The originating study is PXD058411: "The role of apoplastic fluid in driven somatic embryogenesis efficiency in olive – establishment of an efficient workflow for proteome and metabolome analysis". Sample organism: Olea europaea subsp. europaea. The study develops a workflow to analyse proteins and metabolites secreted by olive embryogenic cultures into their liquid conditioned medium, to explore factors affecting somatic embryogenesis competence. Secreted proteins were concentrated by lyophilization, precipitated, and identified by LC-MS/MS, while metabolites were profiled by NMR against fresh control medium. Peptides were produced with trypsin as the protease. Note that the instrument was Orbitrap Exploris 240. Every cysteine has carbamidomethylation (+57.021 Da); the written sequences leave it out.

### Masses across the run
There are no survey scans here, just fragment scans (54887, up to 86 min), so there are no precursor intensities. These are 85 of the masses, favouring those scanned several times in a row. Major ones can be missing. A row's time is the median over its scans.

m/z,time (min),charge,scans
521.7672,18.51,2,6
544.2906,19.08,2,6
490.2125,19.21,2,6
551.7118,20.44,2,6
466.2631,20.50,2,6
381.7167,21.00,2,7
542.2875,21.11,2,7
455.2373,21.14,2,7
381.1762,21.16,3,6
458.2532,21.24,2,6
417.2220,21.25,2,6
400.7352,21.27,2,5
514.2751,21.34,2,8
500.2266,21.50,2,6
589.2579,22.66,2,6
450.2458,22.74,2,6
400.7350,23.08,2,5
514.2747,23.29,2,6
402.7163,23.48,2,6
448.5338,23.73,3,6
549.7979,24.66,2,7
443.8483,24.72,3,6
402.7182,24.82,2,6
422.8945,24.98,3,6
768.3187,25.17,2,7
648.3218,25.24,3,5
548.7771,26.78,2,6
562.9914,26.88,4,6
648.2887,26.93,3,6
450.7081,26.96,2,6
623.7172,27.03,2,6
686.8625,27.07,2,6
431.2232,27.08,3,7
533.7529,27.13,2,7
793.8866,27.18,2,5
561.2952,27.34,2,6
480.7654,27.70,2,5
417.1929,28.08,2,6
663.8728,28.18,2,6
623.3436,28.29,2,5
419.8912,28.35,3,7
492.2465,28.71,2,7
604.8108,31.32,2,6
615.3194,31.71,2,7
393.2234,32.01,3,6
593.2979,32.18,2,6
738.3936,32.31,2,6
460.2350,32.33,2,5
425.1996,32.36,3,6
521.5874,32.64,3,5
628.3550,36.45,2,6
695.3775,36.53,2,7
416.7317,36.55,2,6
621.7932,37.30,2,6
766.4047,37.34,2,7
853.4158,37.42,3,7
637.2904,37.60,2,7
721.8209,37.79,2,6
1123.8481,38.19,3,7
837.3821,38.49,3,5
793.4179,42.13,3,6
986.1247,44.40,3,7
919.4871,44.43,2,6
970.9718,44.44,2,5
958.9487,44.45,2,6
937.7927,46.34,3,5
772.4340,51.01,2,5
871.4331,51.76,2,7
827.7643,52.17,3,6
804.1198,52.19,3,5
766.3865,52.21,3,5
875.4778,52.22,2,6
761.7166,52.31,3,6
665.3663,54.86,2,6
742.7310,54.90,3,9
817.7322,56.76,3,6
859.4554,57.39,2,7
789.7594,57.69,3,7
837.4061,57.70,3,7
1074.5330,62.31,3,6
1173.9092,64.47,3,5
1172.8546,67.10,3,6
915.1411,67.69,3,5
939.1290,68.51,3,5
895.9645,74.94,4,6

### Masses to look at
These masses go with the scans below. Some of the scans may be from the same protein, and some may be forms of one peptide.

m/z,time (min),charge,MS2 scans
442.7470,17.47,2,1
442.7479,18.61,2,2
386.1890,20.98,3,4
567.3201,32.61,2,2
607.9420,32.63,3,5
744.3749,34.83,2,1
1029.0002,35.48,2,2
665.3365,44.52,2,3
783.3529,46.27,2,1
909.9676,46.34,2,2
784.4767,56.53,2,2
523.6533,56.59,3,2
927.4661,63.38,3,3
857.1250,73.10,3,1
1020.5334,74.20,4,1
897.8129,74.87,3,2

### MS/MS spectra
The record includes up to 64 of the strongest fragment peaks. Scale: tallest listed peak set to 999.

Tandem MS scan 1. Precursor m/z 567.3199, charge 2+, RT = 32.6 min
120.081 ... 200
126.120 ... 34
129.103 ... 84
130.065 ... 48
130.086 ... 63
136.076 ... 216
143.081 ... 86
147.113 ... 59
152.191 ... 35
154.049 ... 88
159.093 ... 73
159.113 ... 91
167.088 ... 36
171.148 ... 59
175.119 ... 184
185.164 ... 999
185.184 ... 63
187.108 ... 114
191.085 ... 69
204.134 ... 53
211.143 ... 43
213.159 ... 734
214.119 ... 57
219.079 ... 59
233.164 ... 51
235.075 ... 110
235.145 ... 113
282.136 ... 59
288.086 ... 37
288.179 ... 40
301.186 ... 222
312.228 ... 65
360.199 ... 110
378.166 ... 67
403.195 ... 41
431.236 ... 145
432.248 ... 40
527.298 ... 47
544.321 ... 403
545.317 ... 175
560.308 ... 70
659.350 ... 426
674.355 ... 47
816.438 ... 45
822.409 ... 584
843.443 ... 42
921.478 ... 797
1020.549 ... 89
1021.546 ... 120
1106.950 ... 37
Candidate: IVVYDLAGQR
Confidence: 0.99
Close rivals: none in contention
Source protein: Aspartic ase 2 isoform X2 (OLEA9_A105161, A0A8S0V9X8)
Matched peaks:
| m/z | ion |
|---|---|
| 136.076 | immonium Y |
| 175.119 | y1+ |
| 185.164 | a2+ |
| 213.159 | b2+ |
| 312.228 | b3+ |
| 360.199 | y3+ |
| 378.166 | int VYD |
| 403.195 | y7-NH3++ |
| 431.236 | y4+ |
| 527.298 | y5-NH3+ |
| 544.321 | y5+ |
| 659.350 | y6+ |
| 822.409 | y7+ |
| 921.478 | y8+ |
| 1020.549 | y9+ |

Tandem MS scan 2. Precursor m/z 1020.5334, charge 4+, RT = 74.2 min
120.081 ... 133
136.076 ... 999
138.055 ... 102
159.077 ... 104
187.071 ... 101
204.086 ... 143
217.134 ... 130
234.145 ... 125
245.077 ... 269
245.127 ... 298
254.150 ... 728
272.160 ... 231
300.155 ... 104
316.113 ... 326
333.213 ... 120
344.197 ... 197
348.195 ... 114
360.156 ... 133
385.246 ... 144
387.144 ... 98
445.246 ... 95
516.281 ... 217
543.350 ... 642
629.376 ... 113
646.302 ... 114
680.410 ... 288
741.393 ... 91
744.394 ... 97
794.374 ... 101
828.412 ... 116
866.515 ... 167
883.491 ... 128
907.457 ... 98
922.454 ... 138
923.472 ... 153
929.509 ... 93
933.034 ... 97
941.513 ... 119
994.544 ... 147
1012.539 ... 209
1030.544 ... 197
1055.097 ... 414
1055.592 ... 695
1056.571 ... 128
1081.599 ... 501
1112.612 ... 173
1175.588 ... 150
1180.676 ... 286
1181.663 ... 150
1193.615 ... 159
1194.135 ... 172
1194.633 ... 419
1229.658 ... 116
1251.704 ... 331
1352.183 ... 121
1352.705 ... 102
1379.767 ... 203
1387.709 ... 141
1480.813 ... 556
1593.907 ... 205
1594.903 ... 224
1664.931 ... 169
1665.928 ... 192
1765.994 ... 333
Candidate: GTIIDSGTTLAYLADEAYDPFVTAITQAVSQSVHPIVSK
Confidence: 0.99
Close rivals: none in contention
Source protein: Aspartic ase 2 isoform X2 (OLEA9_A105161, A0A8S0V9X8)
Matched peaks:
| m/z | ion |
|---|---|
| 120.081 | immonium F |
| 136.076 | immonium Y |
| 159.077 | b2+ |
| 187.071 | int AD |
| 217.134 | int PF-CO |
| 234.145 | y2+ |
| 245.077 | int DE |
| 245.127 | int PF |
| 254.150 | b3-H2O+ |
| 272.160 | b3+ |
| 300.155 | int LAD |
| 316.113 | int ADE |
| 333.213 | y3+ |
| 344.197 | int PFV |
| 348.195 | int LAY |
| 360.156 | int DPF |
| 385.246 | b4+ |
| 445.246 | int PFVT |
| 516.281 | int PFVTA |
| 543.350 | y5+ |
| 680.410 | y6+ |
| 828.412 | b9-H2O+ |
| 866.515 | y8+ |
| 883.491 | y17++ |
| 933.034 | y18++ |
| 1012.539 | b11-H2O+ |
| 1030.544 | b11+ |
| 1055.097 | y20++ |
| 1055.592 | y20++ M+1 |
| 1081.599 | y10+ |
| 1112.612 | y21++ |
| 1175.588 | b12-H2O+ |
| 1180.676 | y11+ |
| 1193.615 | b12+ |
| 1194.135 | y22++ |
| 1194.633 | y22++ M+1 |
| 1229.658 | y23++ |
| 1251.704 | y12+ |
| 1379.767 | y13+ |
| 1480.813 | y14+ |
| 1593.907 | y15+ |
| 1594.903 | y15+ M+1 |
| 1664.931 | y16+ |
| 1665.928 | y16+ M+1 |
| 1765.994 | y17+ |

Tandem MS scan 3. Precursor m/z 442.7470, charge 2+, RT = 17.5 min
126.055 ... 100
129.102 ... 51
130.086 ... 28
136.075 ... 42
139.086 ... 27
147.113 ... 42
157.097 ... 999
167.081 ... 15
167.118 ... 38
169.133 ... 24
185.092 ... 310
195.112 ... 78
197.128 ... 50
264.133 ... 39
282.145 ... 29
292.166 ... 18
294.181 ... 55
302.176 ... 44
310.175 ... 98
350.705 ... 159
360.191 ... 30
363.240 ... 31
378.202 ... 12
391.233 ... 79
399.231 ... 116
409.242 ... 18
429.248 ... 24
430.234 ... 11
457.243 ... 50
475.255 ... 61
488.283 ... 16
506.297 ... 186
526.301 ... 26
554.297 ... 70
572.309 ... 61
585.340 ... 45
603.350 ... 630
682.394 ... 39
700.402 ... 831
Candidate: SPPPPVYK
Confidence: 0.99
Close rivals: none in contention
Source protein: Extensin-2-like isoform X1 (OLEA9_A038225, A0A8S0TMZ5)
Matched peaks:
| m/z | ion |
|---|---|
| 129.102 | y1-H2O+ |
| 130.086 | y1-NH3+ |
| 136.075 | immonium Y |
| 147.113 | y1+ |
| 157.097 | a2+ |
| 167.081 | b2-H2O+ |
| 167.118 | int PP-CO |
| 169.133 | int PV-CO |
| 185.092 | b2+ |
| 195.112 | int PP |
| 197.128 | int PV |
| 264.133 | b3-H2O+ |
| 282.145 | b3+ |
| 292.166 | y2-H2O+ |
| 294.181 | int PPV |
| 302.176 | y5++ |
| 310.175 | y2+ |
| 350.705 | y6++ |
| 360.191 | int PVY |
| 391.233 | y3-H2O+ |
| 399.231 | y7++ |
| 409.242 | y3+ |
| 457.243 | int PPVY |
| 488.283 | y4-H2O+ |
| 506.297 | y4+ |
| 554.297 | int PPPVY |
| 603.350 | y5+ |
| 700.402 | y6+ |

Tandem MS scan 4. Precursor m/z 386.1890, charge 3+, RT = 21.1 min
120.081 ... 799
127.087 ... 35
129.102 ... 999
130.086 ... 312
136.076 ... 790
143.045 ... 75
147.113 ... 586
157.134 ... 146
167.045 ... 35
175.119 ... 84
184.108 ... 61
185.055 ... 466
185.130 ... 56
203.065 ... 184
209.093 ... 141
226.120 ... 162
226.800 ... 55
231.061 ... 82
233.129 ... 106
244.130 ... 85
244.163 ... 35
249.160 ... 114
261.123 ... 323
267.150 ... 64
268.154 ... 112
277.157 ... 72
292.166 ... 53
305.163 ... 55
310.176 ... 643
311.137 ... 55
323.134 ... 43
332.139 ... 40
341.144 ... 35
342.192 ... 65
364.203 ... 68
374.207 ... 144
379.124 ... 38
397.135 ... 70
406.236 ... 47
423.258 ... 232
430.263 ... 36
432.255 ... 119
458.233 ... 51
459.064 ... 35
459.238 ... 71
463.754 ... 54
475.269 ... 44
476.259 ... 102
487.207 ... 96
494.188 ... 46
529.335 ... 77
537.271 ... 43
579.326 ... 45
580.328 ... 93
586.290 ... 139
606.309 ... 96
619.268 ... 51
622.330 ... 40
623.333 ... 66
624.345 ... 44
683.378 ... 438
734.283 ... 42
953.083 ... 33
Candidate: DDDKPYIYK
Confidence: 0.99
Close rivals: none in contention
Source protein: Extensin-2-like isoform X1 (OLEA9_A038225, A0A8S0TMZ5)
Matched peaks:
| m/z | ion |
|---|---|
| 129.102 | y1-H2O+ |
| 130.086 | y1-NH3+ |
| 136.076 | immonium Y |
| 147.113 | y1+ |
| 203.065 | a2+ |
| 231.061 | b2+ |
| 292.166 | y2-H2O+ |
| 310.176 | y2+ |
| 342.192 | y5++ |
| 374.207 | int PYI |
| 406.236 | y6++ |
| 423.258 | y3+ |
| 463.754 | y7++ |
| 537.271 | int PYIY |
| 683.378 | y5+ |

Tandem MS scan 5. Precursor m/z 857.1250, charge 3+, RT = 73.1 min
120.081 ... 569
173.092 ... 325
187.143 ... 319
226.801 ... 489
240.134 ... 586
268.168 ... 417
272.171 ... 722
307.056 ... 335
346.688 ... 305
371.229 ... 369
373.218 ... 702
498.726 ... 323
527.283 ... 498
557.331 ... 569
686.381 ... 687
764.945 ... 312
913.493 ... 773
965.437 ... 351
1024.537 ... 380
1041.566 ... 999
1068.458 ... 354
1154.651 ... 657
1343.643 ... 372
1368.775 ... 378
Candidate: TASPAVAFNAAAETLLQNLELATPR
Confidence: 0.90
Close rivals: none in contention
Source protein: Cysteine-rich receptor kinase 2 (OLEA9_A109456, A0A8S0R9Y7)
Matched peaks:
| m/z | ion |
|---|---|
| 120.081 | immonium F |
| 173.092 | b2+ |
| 272.171 | y2+ |
| 373.218 | y3+ |
| 527.283 | b6+ |
| 686.381 | y6+ |
| 1024.537 | y9-NH3+ |
| 1041.566 | y9+ |
| 1154.651 | y10+ |
| 1368.775 | y12+ |

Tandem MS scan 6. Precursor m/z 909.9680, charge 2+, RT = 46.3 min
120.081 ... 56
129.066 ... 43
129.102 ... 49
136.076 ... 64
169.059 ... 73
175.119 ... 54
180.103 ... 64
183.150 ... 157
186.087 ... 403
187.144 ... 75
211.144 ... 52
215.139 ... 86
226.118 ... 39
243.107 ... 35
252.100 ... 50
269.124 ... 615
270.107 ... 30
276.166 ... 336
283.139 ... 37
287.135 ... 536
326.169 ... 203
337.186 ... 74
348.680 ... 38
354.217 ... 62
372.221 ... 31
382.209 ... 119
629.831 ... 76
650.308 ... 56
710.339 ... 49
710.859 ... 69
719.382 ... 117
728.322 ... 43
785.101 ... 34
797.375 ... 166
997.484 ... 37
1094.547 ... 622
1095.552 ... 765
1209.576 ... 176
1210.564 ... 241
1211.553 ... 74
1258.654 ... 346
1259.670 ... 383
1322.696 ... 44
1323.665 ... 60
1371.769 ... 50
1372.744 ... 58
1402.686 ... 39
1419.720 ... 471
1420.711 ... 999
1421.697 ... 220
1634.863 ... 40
Candidate: GQTLPIDPTVFATSDTR
Confidence: 0.99
Close rivals: none in contention
Source protein: Aspartic ase 2 isoform X2 (OLEA9_A105161, A0A8S0V9X8)
Matched peaks:
| m/z | ion |
|---|---|
| 120.081 | immonium F |
| 169.059 | b2-NH3+ |
| 175.119 | y1+ |
| 183.150 | int LP-CO |
| 186.087 | b2+ |
| 187.144 | int TL-CO |
| 211.144 | int LP |
| 215.139 | int TL |
| 269.124 | b3-H2O+ |
| 270.107 | b3-NH3+ |
| 276.166 | y2+ |
| 287.135 | b3+ |
| 326.169 | int PID |
| 382.209 | b4-H2O+ |
| 650.308 | y6+ |
| 797.375 | y7+ |
| 997.484 | y9+ |
| 1094.547 | y10+ |
| 1095.552 | y10+ M+1 |
| 1209.576 | y11+ |
| 1402.686 | y13-NH3+ |
| 1419.720 | y13+ |

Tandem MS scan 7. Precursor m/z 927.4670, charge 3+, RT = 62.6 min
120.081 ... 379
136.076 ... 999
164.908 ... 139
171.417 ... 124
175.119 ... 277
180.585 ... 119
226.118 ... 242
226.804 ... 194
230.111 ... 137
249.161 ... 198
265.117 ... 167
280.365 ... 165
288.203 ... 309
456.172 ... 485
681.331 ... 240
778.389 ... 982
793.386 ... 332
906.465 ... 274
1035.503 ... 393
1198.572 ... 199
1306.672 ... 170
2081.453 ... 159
Candidate: SGTPLHPELTSSVYLYELFNEDLR
Confidence: 0.90
Close rivals: none in contention
Source protein: glucan endo-1,3-beta-D-glucosidase (OLEA9_A120070, A0A8S0SYM4)
Matched peaks:
| m/z | ion |
|---|---|
| 120.081 | immonium F |
| 136.076 | immonium Y |
| 175.119 | y1+ |
| 288.203 | y2+ |
| 778.389 | y12-H2O++ |
| 793.386 | y6+ |
| 906.465 | y7+ |
| 1035.503 | y8+ |
| 1198.572 | y9+ |
| 1306.672 | b13+ |

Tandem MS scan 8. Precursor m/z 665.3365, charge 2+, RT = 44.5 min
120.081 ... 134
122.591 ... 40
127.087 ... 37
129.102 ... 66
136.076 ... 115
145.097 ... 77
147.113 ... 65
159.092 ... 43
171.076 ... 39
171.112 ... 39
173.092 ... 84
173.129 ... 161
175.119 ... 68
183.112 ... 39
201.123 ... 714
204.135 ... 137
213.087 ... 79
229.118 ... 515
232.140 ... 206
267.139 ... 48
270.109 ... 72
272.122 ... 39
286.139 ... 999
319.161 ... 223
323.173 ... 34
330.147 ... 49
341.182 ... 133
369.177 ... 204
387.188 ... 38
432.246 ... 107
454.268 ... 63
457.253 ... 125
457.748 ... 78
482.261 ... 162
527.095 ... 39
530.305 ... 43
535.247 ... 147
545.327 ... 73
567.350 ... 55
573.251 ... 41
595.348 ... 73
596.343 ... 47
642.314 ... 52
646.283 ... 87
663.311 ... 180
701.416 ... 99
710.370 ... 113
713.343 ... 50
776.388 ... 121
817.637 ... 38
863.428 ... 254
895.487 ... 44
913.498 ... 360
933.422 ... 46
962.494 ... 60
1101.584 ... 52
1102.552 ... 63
Candidate: DLGMPDGVLIN[Deamidated]GK
Confidence: 0.50
Close rivals: DLGMPDGVIIN[Deamidated]GK (confidence 0.50)
Mass alone cannot separate the I and L versions.
Source protein: Monocopper oxidase SKU5 (OLEA9_A060228, A0A8S0QRJ0)
Matched peaks, assuming the first:
| m/z | ion |
|---|---|
| 129.102 | y1-H2O+ |
| 147.113 | y1+ |
| 171.112 | int LG |
| 201.123 | a2+ |
| 204.135 | y2+ |
| 213.087 | int PD |
| 229.118 | b2+ |
| 270.109 | int PDG |
| 272.122 | int DGV |
| 286.139 | b3+ |
| 319.161 | y3+ |
| 369.177 | int PDGV |
| 432.246 | y4+ |
| 457.253 | y9++ |
| 482.261 | int PDGVL |
| 545.327 | y5+ |
| 595.348 | int PDGVLI |
| 701.416 | y7+ |
| 895.487 | y9-H2O+ |
| 913.498 | y9+ |

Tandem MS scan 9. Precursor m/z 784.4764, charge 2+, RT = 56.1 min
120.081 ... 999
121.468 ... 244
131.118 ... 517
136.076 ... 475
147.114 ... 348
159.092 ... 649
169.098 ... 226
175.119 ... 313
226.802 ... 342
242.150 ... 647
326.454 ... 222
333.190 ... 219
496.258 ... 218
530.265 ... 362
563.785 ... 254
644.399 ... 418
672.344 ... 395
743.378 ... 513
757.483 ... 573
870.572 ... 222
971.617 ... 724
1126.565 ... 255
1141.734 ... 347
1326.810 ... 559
Candidate: LQGQGITILGDLVLK
Confidence: 0.50
Close rivals: IQGQGITILGDLVLK (confidence 0.50)
Mass alone cannot separate the I and L versions.
Source protein: a variant or close relative of Aspartic ase 2 isoform X2 (OLEA9_A105161, A0A8S0V9X8)
Matched peaks, assuming the first:
| m/z | ion |
|---|---|
| 147.114 | y1+ |
| 242.150 | b2+ |
| 644.399 | y6+ |
| 757.483 | y7+ |
| 870.572 | y8+ |
| 971.617 | y9+ |
| 1141.734 | y11+ |
| 1326.810 | y13+ |

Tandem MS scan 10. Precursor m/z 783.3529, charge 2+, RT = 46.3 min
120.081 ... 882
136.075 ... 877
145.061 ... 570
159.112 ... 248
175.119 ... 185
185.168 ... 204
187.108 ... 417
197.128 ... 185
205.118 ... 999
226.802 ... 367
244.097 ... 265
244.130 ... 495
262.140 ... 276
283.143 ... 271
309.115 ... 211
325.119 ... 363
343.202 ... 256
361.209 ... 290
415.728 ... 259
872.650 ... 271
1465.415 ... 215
Candidate: not identified

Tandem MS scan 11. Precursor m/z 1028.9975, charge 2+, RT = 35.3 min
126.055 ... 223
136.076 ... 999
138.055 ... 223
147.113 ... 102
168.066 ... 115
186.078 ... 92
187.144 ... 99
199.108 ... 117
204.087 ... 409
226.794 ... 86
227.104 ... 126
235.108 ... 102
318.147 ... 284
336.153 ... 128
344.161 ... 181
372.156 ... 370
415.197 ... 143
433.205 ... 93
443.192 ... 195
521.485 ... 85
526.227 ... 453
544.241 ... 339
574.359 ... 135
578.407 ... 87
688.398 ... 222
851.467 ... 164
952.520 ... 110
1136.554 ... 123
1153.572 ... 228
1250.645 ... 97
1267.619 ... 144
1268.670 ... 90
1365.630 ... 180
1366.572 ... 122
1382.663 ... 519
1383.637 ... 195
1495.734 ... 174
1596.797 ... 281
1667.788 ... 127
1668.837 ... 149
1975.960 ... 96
Candidate: EPYATIDNSNTYNSNLIK
Confidence: 0.99
Close rivals: none in contention
Source protein: glucan endo-1,3-beta-D-glucosidase (OLEA9_A120070, A0A8S0SYM4)
Matched peaks:
| m/z | ion |
|---|---|
| 136.076 | immonium Y |
| 147.113 | y1+ |
| 199.108 | a2+ |
| 227.104 | b2+ |
| 235.108 | int YA |
| 372.156 | b3-H2O+ |
| 443.192 | b4-H2O+ |
| 544.241 | b5-H2O+ |
| 574.359 | y5+ |
| 688.398 | y6+ |
| 851.467 | y7+ |
| 952.520 | y8+ |
| 1136.554 | y10-NH3+ |
| 1153.572 | y10+ |
| 1267.619 | y11+ |
| 1365.630 | y12-NH3+ |
| 1382.663 | y12+ |
| 1495.734 | y13+ |
| 1596.797 | y14+ |

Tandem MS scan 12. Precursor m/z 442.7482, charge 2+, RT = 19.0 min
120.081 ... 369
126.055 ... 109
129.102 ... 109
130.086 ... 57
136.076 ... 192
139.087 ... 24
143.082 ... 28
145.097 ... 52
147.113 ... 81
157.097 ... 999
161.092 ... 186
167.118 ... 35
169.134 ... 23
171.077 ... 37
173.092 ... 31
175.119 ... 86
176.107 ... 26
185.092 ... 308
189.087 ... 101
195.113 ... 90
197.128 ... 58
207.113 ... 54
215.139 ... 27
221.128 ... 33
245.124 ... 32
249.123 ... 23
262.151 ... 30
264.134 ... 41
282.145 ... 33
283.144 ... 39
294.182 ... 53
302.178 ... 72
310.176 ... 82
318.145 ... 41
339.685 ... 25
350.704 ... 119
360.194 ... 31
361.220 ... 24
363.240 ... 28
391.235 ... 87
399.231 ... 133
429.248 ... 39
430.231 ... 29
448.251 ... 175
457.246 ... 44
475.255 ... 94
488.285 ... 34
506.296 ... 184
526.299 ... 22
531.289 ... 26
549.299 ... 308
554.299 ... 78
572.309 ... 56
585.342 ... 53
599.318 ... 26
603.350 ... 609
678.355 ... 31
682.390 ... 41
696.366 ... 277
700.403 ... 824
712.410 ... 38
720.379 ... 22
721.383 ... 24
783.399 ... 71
The same precursor as scan 3, but 2 min later. Recurring here: that scan's y1+, y2+, y4+, y5+, y5++, y6+, y6++ and y7++.
Candidate: SPPPPVYK
Confidence: 0.99
Close rivals: none in contention
Source protein: Extensin-2-like isoform X1 (OLEA9_A038225, A0A8S0TMZ5)
Matched peaks:
| m/z | ion |
|---|---|
| 129.102 | y1-H2O+ |
| 130.086 | y1-NH3+ |
| 136.076 | immonium Y |
| 147.113 | y1+ |
| 157.097 | a2+ |
| 167.118 | int PP-CO |
| 169.134 | int PV-CO |
| 185.092 | b2+ |
| 195.113 | int PP |
| 197.128 | int PV |
| 264.134 | b3-H2O+ |
| 282.145 | b3+ |
| 294.182 | int PPV |
| 302.178 | y5++ |
| 310.176 | y2+ |
| 350.704 | y6++ |
| 360.194 | int PVY |
| 391.235 | y3-H2O+ |
| 399.231 | y7++ |
| 457.246 | int PPVY |
| 488.285 | y4-H2O+ |
| 506.296 | y4+ |
| 554.299 | int PPPVY |
| 603.350 | y5+ |
| 700.403 | y6+ |

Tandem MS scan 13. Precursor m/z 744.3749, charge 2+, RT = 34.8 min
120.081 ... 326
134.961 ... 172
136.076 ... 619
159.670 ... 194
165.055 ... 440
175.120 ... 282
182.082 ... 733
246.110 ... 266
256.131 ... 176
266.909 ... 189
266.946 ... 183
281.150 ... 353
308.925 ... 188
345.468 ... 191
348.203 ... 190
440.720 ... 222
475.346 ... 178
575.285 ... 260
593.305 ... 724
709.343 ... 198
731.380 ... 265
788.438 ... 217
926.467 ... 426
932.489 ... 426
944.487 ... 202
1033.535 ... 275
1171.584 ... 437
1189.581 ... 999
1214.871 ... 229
Candidate: SGTPLHPELTSSVY
Confidence: 0.90
Close rivals: none in contention
Source protein: glucan endo-1,3-beta-D-glucosidase (OLEA9_A120070, A0A8S0SYM4)
Matched peaks:
| m/z | ion |
|---|---|
| 136.076 | immonium Y |
| 182.082 | y1+ |
| 246.110 | b3+ |
| 256.131 | int GTP |
| 281.150 | y2+ |
| 348.203 | int PLH |
| 593.305 | b6+ |
| 932.489 | b9+ |
| 1033.535 | b10+ |
| 1189.581 | b12-H2O+ |

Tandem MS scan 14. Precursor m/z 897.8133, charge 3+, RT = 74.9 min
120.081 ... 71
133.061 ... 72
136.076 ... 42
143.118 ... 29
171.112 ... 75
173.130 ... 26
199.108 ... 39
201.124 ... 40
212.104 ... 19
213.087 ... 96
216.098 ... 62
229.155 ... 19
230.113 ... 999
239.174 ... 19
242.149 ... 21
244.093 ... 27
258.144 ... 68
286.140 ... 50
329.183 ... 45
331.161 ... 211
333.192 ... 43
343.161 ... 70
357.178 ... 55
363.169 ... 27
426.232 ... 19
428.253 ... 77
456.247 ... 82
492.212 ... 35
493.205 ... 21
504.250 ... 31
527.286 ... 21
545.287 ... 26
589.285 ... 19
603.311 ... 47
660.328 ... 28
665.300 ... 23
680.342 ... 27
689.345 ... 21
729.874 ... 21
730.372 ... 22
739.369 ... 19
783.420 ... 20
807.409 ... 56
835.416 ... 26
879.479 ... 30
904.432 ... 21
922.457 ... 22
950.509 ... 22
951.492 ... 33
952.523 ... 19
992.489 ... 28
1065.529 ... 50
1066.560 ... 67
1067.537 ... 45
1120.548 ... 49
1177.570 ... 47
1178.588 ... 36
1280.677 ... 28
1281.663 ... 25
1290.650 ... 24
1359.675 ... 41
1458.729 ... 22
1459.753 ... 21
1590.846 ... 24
Candidate: AVDGIFGFGQQGLSVISQLSSIGVTPN
Confidence: 0.90
Close rivals: none in contention
Source protein: Aspartic ase 2 isoform X2 (OLEA9_A105161, A0A8S0V9X8)
Matched peaks:
| m/z | ion |
|---|---|
| 120.081 | immonium F |
| 133.061 | y1+ |
| 143.118 | a2+ |
| 171.112 | b2+ |
| 173.130 | int LS-CO |
| 199.108 | int TP |
| 201.124 | int LS |
| 212.104 | y2-H2O+ |
| 213.087 | y2-NH3+ |
| 216.098 | int SQ |
| 230.113 | y2+ |
| 242.149 | int QL |
| 258.144 | a3+ |
| 286.140 | b3+ |
| 329.183 | int ISQ |
| 331.161 | y3+ |
| 343.161 | b4+ |
| 428.253 | a5+ |
| 456.247 | b5+ |
| 603.311 | b6+ |
| 660.328 | b7+ |
| 807.409 | b8+ |
| 992.489 | b10+ |
| 1120.548 | b11+ |
| 1177.570 | b12+ |
| 1290.650 | b13+ |
| 1359.675 | b14-H2O+ |
| 1458.729 | b15-H2O+ |

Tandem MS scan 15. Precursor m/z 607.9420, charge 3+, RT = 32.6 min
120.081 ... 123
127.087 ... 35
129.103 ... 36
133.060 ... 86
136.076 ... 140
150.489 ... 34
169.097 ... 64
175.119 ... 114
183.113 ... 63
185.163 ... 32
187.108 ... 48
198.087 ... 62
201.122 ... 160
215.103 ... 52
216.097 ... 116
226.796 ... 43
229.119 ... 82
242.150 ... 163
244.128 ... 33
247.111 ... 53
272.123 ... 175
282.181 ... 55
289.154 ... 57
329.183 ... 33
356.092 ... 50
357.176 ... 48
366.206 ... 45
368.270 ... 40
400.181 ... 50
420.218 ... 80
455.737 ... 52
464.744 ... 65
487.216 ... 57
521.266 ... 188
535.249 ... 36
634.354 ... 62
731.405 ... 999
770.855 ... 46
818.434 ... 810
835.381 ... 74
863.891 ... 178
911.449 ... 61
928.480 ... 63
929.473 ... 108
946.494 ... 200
Candidate: no reliable match

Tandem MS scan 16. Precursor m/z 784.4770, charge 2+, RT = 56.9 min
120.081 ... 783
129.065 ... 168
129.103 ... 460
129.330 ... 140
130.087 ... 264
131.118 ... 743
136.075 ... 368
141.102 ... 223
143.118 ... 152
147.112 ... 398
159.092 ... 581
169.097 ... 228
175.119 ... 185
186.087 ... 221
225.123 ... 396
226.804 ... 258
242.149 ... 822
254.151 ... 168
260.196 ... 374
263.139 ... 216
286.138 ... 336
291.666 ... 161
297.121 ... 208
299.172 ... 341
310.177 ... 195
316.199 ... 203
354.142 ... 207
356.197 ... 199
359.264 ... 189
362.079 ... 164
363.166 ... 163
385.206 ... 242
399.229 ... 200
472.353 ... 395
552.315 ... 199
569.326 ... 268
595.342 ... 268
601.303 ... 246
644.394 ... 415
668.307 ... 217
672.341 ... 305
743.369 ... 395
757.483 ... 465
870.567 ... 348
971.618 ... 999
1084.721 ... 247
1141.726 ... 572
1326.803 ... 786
Candidate: LQGQGITILGDLVLK
Confidence: 0.50
Close rivals: IQGQGITILGDLVLK (confidence 0.50)
Mass alone cannot separate the I and L versions.
Source protein: a variant or close relative of Aspartic ase 2 isoform X2 (OLEA9_A105161, A0A8S0V9X8)
Matched peaks, assuming the first:
| m/z | ion |
|---|---|
| 129.103 | y1-H2O+ |
| 130.087 | y1-NH3+ |
| 147.112 | y1+ |
| 186.087 | int QG |
| 225.123 | b2-NH3+ |
| 242.149 | b2+ |
| 260.196 | y2+ |
| 286.138 | int LGD |
| 299.172 | b3+ |
| 359.264 | y3+ |
| 385.206 | int GDLV |
| 472.353 | y4+ |
| 644.394 | y6+ |
| 757.483 | y7+ |
| 870.567 | y8+ |
| 971.618 | y9+ |
| 1141.726 | y11+ |
| 1326.803 | y13+ |

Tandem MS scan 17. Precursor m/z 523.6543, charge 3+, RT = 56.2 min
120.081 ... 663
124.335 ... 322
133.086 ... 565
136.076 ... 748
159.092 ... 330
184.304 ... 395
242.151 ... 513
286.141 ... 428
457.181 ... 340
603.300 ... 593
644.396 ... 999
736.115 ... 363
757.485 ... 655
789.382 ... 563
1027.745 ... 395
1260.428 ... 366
Candidate: LQGQGITILGDLVLK selected as M+1
Confidence: 0.30
Close rivals: IQGQGITILGDLVLK selected as M+1 (confidence 0.30)
Mass alone cannot separate the I and L versions.
Source protein: a variant or close relative of Aspartic ase 2 isoform X2 (OLEA9_A105161, A0A8S0V9X8), if the peptide is right
Matched peaks, assuming the first:
| m/z | ion |
|---|---|
| 242.151 | b2+ |
| 286.141 | int LGD |
| 644.396 | y6+ |
| 757.485 | y7+ |

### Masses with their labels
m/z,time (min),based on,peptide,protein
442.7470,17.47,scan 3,SPPPPVYK,Extensin-2-like isoform X1 (A0A8S0TMZ5)
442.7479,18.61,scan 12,SPPPPVYK,Extensin-2-like isoform X1 (A0A8S0TMZ5)
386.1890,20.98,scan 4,DDDKPYIYK,Extensin-2-like isoform X1 (A0A8S0TMZ5)
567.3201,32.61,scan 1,IVVYDLAGQR,Aspartic ase 2 isoform X2 (A0A8S0V9X8)
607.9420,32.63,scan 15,unknown,-
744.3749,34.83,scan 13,SGTPLHPELTSSVY,"glucan endo-1,3-beta-D-glucosidase (A0A8S0SYM4)"
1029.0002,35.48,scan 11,EPYATIDNSNTYNSNLIK,"glucan endo-1,3-beta-D-glucosidase (A0A8S0SYM4)"
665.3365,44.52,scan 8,DLGMPDGVLIN[Deamidated]GK (I or L uncertain),Monocopper oxidase SKU5 (A0A8S0QRJ0)
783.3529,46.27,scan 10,unknown,-
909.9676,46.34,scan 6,GQTLPIDPTVFATSDTR,Aspartic ase 2 isoform X2 (A0A8S0V9X8)
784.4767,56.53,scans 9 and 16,LQGQGITILGDLVLK (I or L uncertain),a variant or close relative of Aspartic ase 2 isoform X2 (A0A8S0V9X8)
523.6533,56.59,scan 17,LQGQGITILGDLVLK selected as M+1 (only a guess),"a variant or close relative of Aspartic ase 2 isoform X2 (A0A8S0V9X8), if the peptide is right"
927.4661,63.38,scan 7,SGTPLHPELTSSVYLYELFNEDLR,"glucan endo-1,3-beta-D-glucosidase (A0A8S0SYM4)"
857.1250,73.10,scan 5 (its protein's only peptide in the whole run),TASPAVAFNAAAETLLQNLELATPR,Cysteine-rich receptor kinase 2 (A0A8S0R9Y7) (rests on one peptide)
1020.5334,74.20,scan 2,GTIIDSGTTLAYLADEAYDPFVTAITQAVSQSVHPIVSK,Aspartic ase 2 isoform X2 (A0A8S0V9X8)
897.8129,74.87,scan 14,AVDGIFGFGQQGLSVISQLSSIGVTPN,Aspartic ase 2 isoform X2 (A0A8S0V9X8)

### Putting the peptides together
- Scans 1, 2, 6, 9, 14 and 16: 5 peptides of Aspartic ase 2 isoform X2 (OLEA9_A105161, A0A8S0V9X8) or of its close relatives. Scan 17 may belong here too.
- Scans 3, 4 and 12: 2 peptides of Extensin-2-like isoform X1 (OLEA9_A038225, A0A8S0TMZ5). These scans cover residues 27-43 of its 203 residues.
- Scans 7, 11 and 13: 3 peptides of glucan endo-1,3-beta-D-glucosidase (OLEA9_A120070, A0A8S0SYM4). These scans cover residues 286-303 and 309-332 of its 512 residues.